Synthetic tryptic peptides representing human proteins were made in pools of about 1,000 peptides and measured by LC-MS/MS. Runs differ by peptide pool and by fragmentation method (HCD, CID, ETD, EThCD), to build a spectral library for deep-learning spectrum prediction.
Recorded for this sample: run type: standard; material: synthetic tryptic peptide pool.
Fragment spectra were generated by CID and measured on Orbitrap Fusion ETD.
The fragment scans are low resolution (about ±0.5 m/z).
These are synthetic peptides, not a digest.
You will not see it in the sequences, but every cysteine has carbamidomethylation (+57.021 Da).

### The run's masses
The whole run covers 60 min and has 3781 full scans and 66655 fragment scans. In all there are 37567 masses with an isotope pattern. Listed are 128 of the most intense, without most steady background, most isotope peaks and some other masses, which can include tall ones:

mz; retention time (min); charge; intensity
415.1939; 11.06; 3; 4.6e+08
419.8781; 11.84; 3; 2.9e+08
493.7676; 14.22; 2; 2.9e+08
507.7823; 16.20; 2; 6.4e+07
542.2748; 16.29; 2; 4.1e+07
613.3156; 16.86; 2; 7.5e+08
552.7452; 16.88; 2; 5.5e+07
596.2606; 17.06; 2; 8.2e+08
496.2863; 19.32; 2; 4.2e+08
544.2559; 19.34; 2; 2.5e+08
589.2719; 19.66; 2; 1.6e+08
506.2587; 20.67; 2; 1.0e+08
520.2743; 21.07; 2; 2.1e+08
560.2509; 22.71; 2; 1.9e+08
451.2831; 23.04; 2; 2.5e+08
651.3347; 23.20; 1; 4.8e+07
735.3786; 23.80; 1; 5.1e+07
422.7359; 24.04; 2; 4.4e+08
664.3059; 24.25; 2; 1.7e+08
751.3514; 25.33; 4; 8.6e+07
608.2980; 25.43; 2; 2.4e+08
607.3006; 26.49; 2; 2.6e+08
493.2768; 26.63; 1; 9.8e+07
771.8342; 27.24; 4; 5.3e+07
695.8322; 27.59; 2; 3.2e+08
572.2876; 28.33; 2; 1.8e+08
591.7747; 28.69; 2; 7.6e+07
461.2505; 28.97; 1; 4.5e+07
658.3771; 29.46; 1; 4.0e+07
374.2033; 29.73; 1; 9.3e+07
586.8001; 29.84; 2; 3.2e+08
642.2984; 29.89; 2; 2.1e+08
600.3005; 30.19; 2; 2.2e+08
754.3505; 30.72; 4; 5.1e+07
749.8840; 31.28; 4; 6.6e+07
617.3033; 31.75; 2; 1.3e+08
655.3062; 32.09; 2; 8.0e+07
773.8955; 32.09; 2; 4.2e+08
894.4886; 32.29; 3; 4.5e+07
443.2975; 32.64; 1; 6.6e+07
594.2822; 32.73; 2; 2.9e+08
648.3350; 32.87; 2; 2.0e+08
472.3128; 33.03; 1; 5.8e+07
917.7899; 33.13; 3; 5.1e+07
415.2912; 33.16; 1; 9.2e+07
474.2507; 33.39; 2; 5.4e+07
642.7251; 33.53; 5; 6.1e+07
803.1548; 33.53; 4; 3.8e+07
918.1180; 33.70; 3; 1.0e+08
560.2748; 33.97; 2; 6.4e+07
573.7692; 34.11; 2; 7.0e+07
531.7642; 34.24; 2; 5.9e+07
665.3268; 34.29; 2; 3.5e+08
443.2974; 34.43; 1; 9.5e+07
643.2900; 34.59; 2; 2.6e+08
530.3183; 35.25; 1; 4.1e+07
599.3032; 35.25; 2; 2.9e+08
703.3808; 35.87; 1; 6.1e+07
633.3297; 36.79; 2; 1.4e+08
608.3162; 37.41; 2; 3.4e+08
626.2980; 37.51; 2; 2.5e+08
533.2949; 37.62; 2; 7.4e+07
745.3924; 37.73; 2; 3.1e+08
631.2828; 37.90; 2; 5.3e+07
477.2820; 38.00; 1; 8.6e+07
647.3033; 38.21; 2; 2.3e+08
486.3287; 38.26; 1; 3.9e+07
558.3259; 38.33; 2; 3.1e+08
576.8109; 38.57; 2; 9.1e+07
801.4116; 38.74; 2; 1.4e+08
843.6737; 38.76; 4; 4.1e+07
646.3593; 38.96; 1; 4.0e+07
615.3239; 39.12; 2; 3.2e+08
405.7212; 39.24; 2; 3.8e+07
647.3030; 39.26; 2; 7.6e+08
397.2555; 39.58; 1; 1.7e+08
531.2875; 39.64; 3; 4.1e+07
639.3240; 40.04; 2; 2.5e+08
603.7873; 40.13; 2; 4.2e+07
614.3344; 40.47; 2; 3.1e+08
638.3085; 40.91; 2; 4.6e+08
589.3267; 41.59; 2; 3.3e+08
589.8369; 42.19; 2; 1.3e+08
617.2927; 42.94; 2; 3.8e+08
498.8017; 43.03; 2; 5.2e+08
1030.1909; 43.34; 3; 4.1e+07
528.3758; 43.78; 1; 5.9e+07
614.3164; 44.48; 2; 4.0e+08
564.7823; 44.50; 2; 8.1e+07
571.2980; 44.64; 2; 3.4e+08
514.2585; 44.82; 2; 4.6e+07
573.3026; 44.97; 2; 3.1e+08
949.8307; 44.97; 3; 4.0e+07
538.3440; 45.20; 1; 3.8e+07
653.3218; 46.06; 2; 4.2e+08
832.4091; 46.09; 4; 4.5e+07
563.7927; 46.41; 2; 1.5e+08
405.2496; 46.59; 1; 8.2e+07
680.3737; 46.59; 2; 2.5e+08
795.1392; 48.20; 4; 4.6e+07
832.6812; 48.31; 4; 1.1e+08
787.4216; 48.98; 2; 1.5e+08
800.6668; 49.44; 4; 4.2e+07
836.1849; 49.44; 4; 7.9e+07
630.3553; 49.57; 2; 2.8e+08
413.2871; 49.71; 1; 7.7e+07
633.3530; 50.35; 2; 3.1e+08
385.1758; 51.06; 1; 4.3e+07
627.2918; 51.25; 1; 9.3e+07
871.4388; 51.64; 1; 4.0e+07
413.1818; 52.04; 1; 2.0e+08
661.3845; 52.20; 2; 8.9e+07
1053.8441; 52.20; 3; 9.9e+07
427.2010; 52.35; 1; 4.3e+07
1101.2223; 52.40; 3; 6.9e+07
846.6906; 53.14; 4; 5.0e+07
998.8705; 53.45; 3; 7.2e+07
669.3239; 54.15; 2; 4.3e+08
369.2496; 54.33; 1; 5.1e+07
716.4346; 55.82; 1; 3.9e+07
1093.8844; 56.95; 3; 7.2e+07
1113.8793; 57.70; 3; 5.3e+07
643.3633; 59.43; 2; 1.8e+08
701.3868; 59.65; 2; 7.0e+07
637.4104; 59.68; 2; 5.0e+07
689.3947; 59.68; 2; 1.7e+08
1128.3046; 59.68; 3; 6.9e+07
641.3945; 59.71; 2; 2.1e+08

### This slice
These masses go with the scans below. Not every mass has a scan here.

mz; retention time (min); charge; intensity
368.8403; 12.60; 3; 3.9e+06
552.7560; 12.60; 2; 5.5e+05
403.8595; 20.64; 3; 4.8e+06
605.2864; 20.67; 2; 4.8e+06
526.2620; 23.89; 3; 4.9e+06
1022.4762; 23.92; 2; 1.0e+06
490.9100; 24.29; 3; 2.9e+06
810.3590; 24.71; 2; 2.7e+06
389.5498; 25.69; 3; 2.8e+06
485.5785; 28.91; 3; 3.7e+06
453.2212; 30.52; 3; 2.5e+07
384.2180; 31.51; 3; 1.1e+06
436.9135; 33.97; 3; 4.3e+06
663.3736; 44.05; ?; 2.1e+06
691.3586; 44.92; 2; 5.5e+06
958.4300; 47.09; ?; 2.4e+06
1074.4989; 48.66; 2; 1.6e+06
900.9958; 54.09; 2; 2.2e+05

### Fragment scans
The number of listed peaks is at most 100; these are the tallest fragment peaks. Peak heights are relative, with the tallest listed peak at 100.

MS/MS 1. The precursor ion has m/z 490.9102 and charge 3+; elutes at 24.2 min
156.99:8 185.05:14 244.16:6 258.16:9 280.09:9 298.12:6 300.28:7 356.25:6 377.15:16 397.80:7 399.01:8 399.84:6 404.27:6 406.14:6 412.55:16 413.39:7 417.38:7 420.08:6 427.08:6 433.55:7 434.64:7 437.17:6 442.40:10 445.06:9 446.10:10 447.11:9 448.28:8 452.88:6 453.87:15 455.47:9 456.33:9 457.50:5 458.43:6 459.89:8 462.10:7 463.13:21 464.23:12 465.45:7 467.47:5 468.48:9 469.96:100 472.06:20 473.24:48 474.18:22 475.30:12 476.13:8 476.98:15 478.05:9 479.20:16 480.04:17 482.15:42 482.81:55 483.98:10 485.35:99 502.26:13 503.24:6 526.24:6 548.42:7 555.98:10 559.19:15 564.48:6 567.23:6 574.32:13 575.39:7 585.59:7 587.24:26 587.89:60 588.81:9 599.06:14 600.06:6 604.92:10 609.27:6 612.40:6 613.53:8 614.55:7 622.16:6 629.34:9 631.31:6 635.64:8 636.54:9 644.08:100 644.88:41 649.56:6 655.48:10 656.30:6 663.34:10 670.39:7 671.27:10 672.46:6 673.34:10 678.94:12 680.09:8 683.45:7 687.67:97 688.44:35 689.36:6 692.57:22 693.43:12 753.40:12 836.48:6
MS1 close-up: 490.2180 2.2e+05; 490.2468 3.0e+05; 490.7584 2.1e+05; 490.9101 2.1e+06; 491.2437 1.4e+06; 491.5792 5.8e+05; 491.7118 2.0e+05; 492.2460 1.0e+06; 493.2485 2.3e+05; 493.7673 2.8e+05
Match: PSLGFPAQM[Oxidation]NHQK (99%)
Annotated peaks:
526.24: y4
673.34: y5
485.35: y8 2+
587.24: y10 2+
644.08: y11 2+
687.67: y12 2+
185.05: b2
298.12: b3
502.26: b5
670.39: b7
473.24: b9 2+
258.16: y2-NH3
280.09: b3-H2O
156.99: a2
599.06: b11 2+ or b6
503.24: b5 13C

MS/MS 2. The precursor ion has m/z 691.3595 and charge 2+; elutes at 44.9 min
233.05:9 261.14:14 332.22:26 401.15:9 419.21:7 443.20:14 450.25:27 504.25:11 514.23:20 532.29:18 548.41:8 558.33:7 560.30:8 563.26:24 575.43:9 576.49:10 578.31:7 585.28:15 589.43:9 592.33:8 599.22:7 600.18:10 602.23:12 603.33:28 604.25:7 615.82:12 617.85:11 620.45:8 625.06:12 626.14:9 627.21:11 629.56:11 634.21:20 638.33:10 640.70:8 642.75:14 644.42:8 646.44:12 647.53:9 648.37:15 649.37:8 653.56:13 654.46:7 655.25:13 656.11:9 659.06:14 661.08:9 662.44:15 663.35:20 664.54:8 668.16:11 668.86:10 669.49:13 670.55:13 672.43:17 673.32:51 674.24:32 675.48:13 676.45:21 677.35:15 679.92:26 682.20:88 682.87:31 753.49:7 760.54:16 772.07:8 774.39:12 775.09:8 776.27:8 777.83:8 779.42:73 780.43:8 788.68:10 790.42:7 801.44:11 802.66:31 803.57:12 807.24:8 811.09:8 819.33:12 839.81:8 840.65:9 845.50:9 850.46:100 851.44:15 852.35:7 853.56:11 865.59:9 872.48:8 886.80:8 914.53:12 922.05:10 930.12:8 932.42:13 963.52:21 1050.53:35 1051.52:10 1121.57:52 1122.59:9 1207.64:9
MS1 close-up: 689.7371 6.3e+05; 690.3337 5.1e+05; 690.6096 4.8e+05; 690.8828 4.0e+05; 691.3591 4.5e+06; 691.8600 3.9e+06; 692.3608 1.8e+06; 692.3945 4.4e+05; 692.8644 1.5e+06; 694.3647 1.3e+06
Match: PYASLASELFQR (99%)
Annotated peaks:
450.25: y3
563.26: y4
779.42: y6
850.46: y7
963.52: y8
1050.53: y9
1121.57: y10
261.14: b2
332.22: b3
419.21: b4
532.29: b5
603.33: b6
819.33: b8
932.42: b9
1207.64: b11
401.15: b4-H2O
514.23: b5-H2O
585.28: b6-H2O
672.43: b7-H2O
801.44: b8-H2O
914.53: b9-H2O
233.05: a2
504.25: a5
682.20: precursor-H2O 2+
604.25: b6 13C
780.43: y6 13C
851.44: y7 13C
1051.52: y9 13C
1122.59: y10 13C

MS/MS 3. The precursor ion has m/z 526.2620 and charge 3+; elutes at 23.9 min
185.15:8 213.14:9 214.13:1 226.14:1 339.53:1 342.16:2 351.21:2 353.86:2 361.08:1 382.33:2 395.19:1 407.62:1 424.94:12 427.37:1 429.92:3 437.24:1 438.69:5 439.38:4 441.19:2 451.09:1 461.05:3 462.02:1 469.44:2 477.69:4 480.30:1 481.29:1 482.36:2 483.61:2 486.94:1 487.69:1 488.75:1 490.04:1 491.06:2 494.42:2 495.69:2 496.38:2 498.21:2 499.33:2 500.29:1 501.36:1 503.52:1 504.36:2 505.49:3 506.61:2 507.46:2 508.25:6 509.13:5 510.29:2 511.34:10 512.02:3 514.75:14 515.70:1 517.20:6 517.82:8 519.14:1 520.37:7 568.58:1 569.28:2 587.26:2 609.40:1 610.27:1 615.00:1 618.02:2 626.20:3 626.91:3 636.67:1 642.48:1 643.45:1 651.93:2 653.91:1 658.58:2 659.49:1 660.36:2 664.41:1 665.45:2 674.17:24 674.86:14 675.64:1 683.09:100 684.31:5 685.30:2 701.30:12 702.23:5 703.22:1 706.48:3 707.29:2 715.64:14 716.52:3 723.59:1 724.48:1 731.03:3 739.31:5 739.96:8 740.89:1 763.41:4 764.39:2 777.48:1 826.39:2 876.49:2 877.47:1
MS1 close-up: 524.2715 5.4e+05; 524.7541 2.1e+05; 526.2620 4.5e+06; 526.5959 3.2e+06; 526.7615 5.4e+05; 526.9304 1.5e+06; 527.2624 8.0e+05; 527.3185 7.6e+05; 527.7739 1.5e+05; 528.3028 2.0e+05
Match: VLLDHGAGINTHSNE (99%)
Annotated peaks:
587.26: y5
701.30: y6
683.09: y13 2+
739.31: y14 2+
213.14: b2
763.41: b8
382.33: b8 2+
715.64: b14 2+
185.15: a2
674.17: y13-H2O 2+ or y13-NH3 2+
702.23: y6 13C
764.39: b8 13C

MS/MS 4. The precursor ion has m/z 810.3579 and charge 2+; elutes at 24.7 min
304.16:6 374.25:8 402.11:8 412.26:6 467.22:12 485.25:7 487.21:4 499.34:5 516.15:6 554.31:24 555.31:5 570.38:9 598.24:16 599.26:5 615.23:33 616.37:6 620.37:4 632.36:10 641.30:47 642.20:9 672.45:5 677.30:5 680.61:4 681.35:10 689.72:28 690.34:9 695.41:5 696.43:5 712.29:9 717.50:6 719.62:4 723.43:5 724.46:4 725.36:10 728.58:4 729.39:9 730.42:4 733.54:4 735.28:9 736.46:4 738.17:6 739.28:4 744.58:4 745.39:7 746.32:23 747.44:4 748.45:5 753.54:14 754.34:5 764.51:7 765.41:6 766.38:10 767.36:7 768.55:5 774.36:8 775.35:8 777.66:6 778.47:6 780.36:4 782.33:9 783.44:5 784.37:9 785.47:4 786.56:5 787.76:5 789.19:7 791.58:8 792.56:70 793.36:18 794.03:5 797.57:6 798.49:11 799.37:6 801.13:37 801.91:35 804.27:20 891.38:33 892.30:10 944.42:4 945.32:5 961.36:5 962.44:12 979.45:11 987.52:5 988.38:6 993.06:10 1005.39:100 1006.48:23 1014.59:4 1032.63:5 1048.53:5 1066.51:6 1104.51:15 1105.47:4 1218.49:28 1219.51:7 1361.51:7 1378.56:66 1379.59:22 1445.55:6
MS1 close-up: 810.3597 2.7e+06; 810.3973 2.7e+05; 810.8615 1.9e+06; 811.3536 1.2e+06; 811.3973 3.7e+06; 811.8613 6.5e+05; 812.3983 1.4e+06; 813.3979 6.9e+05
Match: LQCNVNSYSSYER (99%)
Annotated peaks:
304.16: y2
467.22: y3
554.31: y4
641.30: y5
804.27: y6
891.38: y7
1005.39: y8
1104.51: y9
1218.49: y10
1378.56: y11
689.72: y11 2+
402.11: b3
516.15: b4
615.23: b5
729.39: b6
979.45: b8
1066.51: b9
1445.55: b12
988.38: y8-NH3
1361.51: y11-NH3
499.34: b4-NH3
598.24: b5-NH3
712.29: b6-NH3
961.36: b8-H2O
962.44: b8-NH3
1048.53: b9-H2O
374.25: a3
801.13: precursor-H2O 2+
555.31: y4 13C
599.26: b5-NH3 13C
616.37: b5 13C
642.20: y5 13C
730.42: b6 13C
892.30: y7 13C
1006.48: y8 13C
1105.47: y9 13C
1219.51: y10 13C
1379.59: y11 13C

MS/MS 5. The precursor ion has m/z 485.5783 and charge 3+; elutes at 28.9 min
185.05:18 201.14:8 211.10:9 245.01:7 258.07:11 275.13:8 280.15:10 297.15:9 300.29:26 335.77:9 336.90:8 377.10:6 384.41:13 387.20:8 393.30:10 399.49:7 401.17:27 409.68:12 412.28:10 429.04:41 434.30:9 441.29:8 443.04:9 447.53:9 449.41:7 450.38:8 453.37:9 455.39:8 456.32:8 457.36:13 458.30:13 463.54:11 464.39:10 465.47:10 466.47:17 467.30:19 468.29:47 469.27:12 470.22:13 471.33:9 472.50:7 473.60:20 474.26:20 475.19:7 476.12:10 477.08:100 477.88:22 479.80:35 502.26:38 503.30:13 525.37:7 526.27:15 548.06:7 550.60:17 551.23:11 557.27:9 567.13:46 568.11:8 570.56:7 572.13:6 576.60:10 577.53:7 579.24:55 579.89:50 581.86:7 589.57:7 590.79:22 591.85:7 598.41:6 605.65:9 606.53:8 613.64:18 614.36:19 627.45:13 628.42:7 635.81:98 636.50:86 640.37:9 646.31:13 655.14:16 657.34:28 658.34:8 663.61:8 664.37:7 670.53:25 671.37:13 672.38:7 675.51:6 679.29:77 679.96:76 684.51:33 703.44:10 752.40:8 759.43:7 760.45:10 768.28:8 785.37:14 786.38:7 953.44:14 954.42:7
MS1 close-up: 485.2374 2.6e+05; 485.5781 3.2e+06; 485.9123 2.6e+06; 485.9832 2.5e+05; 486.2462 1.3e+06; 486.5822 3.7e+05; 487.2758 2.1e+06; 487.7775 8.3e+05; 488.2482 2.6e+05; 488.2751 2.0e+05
Against scan 1, the neutral mass is about 16.00 Da lighter. Recurring here: scan 1's b2, b5 and y4. Shifted by that mass, divided by the ion's charge: that scan's b9 2+ to 465.47, y5 to 657.34, y8 2+ to 477.08, y10 2+ to 579.24, y11 2+ to 635.81.
Match: PSLGFPAQMNHQK (99%)
Annotated peaks:
275.13: y2
412.28: y3
526.27: y4
657.34: y5
785.37: y6
393.30: y6 2+
429.04: y7 2+
953.44: y8
477.08: y8 2+
579.24: y10 2+
635.81: y11 2+
679.29: y12 2+
185.05: b2
502.26: b5
300.29: b6 2+
335.77: b7 2+
465.47: b9 2+
590.79: b11 2+
655.14: b12 2+
280.15: b3-H2O
670.53: b7 or y12-H2O 2+
479.80: precursor-H2O 3+
503.30: b5 13C
658.34: y5 13C
786.38: y6 13C
954.42: y8 13C

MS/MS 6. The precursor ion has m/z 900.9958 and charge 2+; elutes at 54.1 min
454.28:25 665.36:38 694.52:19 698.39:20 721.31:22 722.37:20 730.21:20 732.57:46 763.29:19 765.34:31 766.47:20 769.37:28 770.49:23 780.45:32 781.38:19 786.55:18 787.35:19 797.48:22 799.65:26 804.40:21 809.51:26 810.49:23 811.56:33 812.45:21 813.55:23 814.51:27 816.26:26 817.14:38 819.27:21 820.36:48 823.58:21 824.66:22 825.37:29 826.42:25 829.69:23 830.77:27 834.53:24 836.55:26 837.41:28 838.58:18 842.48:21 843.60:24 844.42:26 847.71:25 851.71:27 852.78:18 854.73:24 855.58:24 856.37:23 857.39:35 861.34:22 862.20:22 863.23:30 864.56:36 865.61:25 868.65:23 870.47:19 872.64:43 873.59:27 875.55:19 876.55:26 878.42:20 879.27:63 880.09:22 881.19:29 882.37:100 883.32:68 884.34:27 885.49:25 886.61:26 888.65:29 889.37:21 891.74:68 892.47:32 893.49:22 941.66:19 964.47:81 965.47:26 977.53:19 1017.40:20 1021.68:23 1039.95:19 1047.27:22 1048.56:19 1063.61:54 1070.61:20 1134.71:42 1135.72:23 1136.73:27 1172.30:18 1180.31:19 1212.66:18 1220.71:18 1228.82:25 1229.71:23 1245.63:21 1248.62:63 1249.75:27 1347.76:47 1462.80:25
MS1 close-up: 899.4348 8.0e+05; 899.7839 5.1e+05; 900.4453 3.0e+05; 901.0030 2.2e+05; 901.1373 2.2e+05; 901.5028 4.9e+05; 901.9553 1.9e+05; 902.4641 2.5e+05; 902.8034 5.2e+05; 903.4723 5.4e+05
Match: PGALDVNAVALDTLLYR (99%)
Annotated peaks:
665.36: y5
780.45: y6
893.49: y7
964.47: y8
1063.61: y9
1134.71: y10
1248.62: y11
1347.76: y12
1462.80: y13
454.28: b5
837.41: b9
721.31: b8-NH3
891.74: precursor-H2O 2+
781.38: y6 13C
838.58: b9 13C
965.47: y8 13C
1135.72: y10 13C
1249.75: y11 13C

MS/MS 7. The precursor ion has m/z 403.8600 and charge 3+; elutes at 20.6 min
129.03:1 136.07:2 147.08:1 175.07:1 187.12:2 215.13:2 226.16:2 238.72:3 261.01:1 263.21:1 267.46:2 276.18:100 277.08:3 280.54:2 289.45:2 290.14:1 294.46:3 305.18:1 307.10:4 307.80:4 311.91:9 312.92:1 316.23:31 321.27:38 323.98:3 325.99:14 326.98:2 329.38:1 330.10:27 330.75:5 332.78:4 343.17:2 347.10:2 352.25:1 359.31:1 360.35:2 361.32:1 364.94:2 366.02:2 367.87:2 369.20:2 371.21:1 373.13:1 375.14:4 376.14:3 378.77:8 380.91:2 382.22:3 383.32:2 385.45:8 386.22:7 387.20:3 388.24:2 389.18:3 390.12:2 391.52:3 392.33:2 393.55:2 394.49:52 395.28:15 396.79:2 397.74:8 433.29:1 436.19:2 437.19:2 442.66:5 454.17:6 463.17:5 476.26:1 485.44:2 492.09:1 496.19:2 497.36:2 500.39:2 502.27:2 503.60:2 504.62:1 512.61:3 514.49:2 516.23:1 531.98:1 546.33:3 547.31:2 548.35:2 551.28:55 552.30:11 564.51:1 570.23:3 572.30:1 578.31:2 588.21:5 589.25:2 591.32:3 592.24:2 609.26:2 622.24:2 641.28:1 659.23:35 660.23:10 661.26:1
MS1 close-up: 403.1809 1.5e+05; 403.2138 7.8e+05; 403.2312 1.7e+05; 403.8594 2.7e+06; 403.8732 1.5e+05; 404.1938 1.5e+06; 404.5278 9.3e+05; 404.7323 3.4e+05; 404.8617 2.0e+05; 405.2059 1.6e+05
Match: SEHYAAPQLHG (99%)
Annotated peaks:
454.17: y4
551.28: y5
276.18: y5 2+
311.91: y6 2+
347.10: y7 2+
497.36: y9 2+
588.21: b5
659.23: b6
330.10: b6 2+
378.77: b7 2+
442.66: b8 2+
570.23: b5-H2O
321.27: b6-H2O 2+
325.99: y3 or a3
397.74: precursor-H2O 3+
552.30: y5 13C
589.25: b5 13C
660.23: b6 13C

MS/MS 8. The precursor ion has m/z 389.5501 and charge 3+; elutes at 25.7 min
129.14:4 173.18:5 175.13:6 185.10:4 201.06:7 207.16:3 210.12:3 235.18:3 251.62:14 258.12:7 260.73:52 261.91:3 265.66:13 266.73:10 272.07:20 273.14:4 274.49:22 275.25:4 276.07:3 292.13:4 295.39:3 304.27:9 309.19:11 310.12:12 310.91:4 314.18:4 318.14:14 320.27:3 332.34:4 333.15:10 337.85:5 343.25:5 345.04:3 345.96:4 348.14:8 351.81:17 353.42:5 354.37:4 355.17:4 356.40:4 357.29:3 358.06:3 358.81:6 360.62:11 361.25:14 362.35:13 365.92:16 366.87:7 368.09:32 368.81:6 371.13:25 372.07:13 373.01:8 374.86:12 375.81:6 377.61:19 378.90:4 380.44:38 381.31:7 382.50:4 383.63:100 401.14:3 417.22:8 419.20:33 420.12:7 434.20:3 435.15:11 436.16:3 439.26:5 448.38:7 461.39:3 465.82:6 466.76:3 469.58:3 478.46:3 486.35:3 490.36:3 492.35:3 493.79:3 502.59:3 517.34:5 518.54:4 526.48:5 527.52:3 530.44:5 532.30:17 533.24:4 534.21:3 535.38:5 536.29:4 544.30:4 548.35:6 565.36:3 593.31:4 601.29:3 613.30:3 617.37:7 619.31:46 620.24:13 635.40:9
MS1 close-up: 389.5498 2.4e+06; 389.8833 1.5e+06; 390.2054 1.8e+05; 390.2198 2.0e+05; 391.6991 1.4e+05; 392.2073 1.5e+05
Match: PLHSLSIM[Oxidation]PR (99%)
Annotated peaks:
175.13: y1
272.07: y2
419.20: y3
532.30: y4
619.31: y5
310.12: y5 2+
348.14: b3
435.15: b4
548.35: b5
635.40: b6
318.14: b6 2+
374.86: b7 2+
417.22: b4-H2O
265.66: b5-H2O 2+
309.19: b6-H2O 2+
383.63: precursor-H2O 3+
420.12: y3 13C
436.16: b4 13C
533.24: y4 13C
620.24: y5 13C

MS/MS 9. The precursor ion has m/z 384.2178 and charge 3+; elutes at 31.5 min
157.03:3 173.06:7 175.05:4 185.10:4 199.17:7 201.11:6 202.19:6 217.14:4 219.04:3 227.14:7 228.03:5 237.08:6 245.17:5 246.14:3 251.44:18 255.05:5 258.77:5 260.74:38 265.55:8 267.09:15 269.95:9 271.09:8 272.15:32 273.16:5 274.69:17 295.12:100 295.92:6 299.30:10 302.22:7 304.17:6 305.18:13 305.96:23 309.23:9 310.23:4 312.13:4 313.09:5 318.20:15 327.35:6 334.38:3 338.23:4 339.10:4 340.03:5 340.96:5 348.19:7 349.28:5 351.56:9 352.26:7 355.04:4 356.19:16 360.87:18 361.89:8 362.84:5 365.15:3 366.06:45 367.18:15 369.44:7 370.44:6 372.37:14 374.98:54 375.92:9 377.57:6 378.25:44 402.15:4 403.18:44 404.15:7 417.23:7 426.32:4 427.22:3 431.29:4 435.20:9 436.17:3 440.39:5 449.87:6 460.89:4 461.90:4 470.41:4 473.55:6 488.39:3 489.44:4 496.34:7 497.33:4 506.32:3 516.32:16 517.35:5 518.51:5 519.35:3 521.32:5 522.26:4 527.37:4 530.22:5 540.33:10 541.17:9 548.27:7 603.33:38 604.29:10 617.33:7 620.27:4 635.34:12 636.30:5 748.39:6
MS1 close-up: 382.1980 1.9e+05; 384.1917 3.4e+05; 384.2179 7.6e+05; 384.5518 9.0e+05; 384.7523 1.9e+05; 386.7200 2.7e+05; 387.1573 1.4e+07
Against scan 8, the neutral mass is about 16.00 Da lighter. The peaks in common include scan 8's b3, b4, b5, b6, b6 2+, b7 2+ and y2. Moved by the same mass: that scan's y3 to 403.18, y4 to 516.32, y5 to 603.33.
Match: PLHSLSIMPR (99%)
Annotated peaks:
272.15: y2
403.18: y3
516.32: y4
603.33: y5
348.19: b3
435.20: b4
548.27: b5
274.69: b5 2+
635.34: b6
318.20: b6 2+
748.39: b7
374.98: b7 2+
309.23: b6-H2O 2+
378.25: precursor-H2O 3+
404.15: y3 13C
436.17: b4 13C
517.35: y4 13C
604.29: y5 13C
636.30: b6 13C

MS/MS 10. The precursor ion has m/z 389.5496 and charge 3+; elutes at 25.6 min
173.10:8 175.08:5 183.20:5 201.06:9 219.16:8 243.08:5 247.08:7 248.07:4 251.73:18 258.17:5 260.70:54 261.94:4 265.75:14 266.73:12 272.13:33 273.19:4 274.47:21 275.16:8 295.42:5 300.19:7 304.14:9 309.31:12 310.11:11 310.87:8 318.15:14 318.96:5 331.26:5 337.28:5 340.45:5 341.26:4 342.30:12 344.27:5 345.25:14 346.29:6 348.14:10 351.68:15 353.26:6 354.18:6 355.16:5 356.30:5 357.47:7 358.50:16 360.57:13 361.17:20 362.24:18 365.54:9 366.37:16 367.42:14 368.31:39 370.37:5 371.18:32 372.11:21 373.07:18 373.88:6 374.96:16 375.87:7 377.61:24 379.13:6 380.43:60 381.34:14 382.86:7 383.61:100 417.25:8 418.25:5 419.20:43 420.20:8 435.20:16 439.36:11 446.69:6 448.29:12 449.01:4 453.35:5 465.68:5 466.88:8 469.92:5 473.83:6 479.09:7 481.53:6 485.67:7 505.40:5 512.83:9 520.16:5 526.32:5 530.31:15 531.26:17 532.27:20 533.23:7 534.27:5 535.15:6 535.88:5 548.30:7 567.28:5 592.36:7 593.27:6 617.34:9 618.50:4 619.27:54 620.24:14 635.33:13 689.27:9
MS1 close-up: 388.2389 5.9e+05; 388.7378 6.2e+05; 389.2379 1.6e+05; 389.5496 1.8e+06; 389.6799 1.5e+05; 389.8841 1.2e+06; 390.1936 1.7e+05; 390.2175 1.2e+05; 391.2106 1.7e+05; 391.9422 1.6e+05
Same precursor as scan 8 and at about the same time. The peaks in common include that scan's b6, b6 2+, b7 2+, y1, y2, y3, y4 and y5.
Match: PLHSLSIM[Oxidation]PR (99%)
Annotated peaks:
175.08: y1
272.13: y2
419.20: y3
532.27: y4
619.27: y5
348.14: b3
435.20: b4
548.30: b5
635.33: b6
318.15: b6 2+
374.96: b7 2+
448.29: b8 2+
530.31: b5-H2O
617.34: b6-H2O
383.61: precursor-H2O 3+
420.20: y3 13C
533.23: y4 13C
618.50: b6-H2O 13C
620.24: y5 13C

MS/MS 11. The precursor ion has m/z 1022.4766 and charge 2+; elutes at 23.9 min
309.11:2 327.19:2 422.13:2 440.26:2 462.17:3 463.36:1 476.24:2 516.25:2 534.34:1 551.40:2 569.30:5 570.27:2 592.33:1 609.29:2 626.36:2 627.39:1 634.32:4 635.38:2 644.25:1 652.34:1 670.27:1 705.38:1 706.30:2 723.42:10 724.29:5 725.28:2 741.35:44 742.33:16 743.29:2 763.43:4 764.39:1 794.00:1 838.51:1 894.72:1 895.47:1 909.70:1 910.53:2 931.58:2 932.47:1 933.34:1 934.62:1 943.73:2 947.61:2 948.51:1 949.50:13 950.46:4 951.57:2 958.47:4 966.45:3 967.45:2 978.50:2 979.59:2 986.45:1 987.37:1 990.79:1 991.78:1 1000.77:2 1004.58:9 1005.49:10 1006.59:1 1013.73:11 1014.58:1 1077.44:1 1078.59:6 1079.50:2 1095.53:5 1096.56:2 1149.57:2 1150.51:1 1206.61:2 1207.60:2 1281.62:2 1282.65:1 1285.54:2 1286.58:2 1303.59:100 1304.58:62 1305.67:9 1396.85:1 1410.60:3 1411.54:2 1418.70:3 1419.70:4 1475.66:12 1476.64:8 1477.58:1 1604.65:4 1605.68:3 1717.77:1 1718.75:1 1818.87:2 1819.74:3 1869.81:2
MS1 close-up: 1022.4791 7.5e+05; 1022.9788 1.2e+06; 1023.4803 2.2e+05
Match: PQTLEGDPGAEGEEGTTTVR (99%)
Annotated peaks:
476.24: y4
634.32: y6
763.43: y7
949.50: y9
1303.59: y13
1418.70: y14
1475.66: y15
1604.65: y16
569.30: b5
626.36: b6
741.35: b7
966.45: b10
1095.53: b11
1410.60: b14
931.58: y9-H2O
1285.54: y13-H2O
723.42: b7-H2O
1013.73: precursor-H2O 2+
570.27: b5 13C
635.38: y6 13C
742.33: b7 13C
764.39: y7 13C
950.46: y9 13C
967.45: b10 13C
1096.56: b11 13C
1304.58: y13 13C
1411.54: b14 13C
1476.64: y15 13C
1605.68: y16 13C

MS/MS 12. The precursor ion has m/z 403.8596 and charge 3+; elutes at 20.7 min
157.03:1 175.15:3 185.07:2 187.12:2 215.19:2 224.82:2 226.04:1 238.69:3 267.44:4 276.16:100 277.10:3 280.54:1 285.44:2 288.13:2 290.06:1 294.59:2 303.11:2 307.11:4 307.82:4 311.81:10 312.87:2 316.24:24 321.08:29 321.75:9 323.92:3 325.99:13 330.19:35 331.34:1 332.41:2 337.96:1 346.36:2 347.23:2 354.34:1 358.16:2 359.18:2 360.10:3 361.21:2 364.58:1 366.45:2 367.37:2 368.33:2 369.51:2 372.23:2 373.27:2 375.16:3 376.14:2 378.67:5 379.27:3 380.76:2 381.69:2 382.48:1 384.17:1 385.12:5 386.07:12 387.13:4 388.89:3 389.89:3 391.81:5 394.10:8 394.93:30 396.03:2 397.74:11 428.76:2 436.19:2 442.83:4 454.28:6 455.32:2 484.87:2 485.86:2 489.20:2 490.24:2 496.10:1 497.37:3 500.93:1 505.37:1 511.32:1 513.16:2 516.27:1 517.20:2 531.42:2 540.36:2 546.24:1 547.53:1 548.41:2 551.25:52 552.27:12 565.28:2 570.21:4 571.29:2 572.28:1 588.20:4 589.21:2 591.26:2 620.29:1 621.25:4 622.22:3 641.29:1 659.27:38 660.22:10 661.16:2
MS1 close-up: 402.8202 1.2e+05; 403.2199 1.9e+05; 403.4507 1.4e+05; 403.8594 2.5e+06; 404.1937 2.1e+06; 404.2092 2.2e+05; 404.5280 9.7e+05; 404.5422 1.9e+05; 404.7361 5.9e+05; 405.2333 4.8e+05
Same precursor as scan 7 and at about the same time. The peaks in common include scan 7's b6 2+, b7 2+, y4, y5, y5 2+, y6 2+, y7 2+ and y9 2+.
Match: SEHYAAPQLHG (99%)
Annotated peaks:
454.28: y4
551.25: y5
276.16: y5 2+
311.81: y6 2+
347.23: y7 2+
497.37: y9 2+
588.20: b5
294.59: b5 2+
659.27: b6
330.19: b6 2+
378.67: b7 2+
570.21: b5-H2O
321.08: b6-H2O 2+
397.74: precursor-H2O 3+
455.32: y4 13C
552.27: y5 13C
571.29: b5-H2O 13C
589.21: b5 13C
660.22: b6 13C

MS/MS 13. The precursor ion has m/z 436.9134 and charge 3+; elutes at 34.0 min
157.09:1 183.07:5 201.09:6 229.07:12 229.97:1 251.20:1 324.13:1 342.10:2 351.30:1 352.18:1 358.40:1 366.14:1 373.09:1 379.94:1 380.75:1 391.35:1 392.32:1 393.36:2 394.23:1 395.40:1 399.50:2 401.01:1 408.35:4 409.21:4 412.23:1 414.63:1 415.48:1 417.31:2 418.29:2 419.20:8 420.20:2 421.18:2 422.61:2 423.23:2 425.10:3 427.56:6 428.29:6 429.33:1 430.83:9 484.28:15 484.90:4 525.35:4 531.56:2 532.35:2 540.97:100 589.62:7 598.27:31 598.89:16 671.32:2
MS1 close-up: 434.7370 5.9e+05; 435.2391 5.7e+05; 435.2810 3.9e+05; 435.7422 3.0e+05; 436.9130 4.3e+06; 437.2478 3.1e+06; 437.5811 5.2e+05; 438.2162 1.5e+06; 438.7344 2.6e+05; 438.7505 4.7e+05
Match: LDLSQNLLQHK (99%)
Annotated peaks:
525.35: y4
484.28: y8 2+
540.97: y9 2+
598.27: y10 2+
229.07: b2
201.09: a2
430.83: precursor-H2O 3+

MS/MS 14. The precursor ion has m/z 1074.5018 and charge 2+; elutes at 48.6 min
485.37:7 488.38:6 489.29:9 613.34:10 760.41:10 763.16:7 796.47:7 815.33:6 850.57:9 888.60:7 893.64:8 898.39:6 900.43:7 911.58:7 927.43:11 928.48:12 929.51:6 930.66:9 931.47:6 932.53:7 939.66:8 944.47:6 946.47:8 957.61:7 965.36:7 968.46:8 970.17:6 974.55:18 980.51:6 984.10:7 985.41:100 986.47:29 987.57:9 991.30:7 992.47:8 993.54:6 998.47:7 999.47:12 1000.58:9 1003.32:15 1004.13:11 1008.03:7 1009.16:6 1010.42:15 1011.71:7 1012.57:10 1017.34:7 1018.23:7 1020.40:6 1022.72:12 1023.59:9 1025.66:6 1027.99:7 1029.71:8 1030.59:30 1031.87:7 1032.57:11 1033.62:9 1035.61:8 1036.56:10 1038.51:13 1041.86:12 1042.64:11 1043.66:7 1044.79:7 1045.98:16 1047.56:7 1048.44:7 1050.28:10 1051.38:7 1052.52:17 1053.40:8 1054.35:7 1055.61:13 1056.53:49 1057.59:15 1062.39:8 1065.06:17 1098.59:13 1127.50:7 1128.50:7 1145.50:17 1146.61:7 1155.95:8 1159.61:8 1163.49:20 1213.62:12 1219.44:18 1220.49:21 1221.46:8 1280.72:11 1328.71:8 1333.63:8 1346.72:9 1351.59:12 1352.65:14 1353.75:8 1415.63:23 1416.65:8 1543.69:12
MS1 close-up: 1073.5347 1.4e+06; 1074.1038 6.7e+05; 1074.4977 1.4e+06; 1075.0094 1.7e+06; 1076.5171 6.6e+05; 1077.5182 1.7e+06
Match: AESLGFQSDDLPQFQYFR (99%)
Annotated peaks:
613.34: y4
760.41: y5
985.41: y7
1098.59: y8
1213.62: y9
1328.71: y10
1415.63: y11
1543.69: y12
974.55: y16 2+
1050.28: b10
1163.49: b11
968.46: y7-NH3
1145.50: b11-H2O
986.47: y7 13C
1051.38: b10 13C
1416.65: y11 13C

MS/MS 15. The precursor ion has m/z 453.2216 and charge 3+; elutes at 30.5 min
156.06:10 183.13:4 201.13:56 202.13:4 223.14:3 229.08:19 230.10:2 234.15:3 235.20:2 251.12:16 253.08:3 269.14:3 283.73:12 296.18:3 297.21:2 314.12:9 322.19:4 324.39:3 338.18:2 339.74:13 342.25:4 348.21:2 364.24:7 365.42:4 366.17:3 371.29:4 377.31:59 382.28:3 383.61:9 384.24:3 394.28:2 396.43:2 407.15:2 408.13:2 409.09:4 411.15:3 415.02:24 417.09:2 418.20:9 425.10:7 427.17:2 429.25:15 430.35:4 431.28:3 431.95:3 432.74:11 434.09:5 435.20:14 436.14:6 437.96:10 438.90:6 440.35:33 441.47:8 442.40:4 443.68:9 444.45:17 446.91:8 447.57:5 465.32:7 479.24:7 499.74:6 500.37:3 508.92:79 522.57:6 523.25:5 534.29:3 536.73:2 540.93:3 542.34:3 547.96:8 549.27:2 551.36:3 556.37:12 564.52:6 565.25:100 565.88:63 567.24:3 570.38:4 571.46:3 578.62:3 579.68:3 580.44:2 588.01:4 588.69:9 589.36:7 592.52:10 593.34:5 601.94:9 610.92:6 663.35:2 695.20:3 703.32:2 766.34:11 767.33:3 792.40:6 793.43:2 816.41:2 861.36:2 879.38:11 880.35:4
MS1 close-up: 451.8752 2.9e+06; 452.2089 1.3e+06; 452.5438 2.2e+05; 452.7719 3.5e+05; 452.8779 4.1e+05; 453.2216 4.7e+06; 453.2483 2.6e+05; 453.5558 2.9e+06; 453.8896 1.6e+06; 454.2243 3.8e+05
Match: DILHLAEHDGTH (99%)
Annotated peaks:
156.06: y1
314.12: y3
429.25: y4
283.73: y5 2+
695.20: y6
766.34: y7
383.61: y7 2+
879.38: y8
440.35: y8 2+
508.92: y9 2+
565.25: y10 2+
377.31: y10 3+
415.02: y11 3+
229.08: b2
342.25: b3
479.24: b4
663.35: b6
792.40: b7
601.94: b11 2+
411.15: y4-H2O
556.37: y10-H2O 2+
201.13: a2
430.35: y4 13C
767.33: y7 13C
793.43: b7 13C
880.35: y8 13C

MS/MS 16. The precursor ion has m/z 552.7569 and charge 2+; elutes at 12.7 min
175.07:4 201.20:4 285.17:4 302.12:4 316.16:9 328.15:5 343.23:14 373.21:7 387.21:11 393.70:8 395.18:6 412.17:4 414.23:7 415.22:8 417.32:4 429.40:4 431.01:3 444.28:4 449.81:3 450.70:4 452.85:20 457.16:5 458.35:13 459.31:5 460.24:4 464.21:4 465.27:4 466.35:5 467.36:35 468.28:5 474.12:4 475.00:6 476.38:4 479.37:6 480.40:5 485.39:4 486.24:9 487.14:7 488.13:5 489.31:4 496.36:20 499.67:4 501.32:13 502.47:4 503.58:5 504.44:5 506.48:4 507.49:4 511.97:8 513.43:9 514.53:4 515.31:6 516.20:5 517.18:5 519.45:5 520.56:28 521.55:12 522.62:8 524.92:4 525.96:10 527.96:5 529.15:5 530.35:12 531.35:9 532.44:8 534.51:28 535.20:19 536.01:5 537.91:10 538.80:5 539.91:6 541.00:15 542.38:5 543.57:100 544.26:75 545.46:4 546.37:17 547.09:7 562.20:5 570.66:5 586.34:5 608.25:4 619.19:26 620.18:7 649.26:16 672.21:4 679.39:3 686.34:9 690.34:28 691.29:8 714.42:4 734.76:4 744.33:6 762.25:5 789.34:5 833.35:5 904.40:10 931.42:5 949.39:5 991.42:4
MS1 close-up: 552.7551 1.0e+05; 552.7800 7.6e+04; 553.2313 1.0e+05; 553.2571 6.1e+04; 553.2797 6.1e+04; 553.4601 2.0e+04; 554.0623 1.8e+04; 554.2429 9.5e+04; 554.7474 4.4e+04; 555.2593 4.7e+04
Match: ISDVAGPHGDH (99%)
Annotated peaks:
328.15: y3
465.27: y4
562.20: y5
619.19: y6
690.34: y7
789.34: y8
904.40: y9
452.85: y9 2+
991.42: y10
496.36: y10 2+
201.20: b2
316.16: b3
415.22: b4
486.24: b5
949.39: b10
931.42: b10-H2O
387.21: a4
543.57: precursor-H2O 2+
620.18: y6 13C
691.29: y7 13C

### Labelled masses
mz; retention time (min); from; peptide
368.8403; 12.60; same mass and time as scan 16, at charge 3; ISDVAGPHGDH
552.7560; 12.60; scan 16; ISDVAGPHGDH
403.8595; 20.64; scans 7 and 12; SEHYAAPQLHG
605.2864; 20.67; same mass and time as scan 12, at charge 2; SEHYAAPQLHG
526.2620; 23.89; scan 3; VLLDHGAGINTHSNE
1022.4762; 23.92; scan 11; PQTLEGDPGAEGEEGTTTVR
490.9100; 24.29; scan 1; PSLGFPAQM[Oxidation]NHQK
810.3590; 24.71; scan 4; LQCNVNSYSSYER
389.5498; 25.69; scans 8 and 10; PLHSLSIM[Oxidation]PR
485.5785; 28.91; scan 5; PSLGFPAQMNHQK
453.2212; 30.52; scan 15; DILHLAEHDGTH
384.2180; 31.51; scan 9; PLHSLSIMPR
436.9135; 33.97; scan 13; LDLSQNLLQHK
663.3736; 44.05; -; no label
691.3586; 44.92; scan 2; PYASLASELFQR
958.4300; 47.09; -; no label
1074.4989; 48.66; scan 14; AESLGFQSDDLPQFQYFR
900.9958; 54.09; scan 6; PGALDVNAVALDTLLYR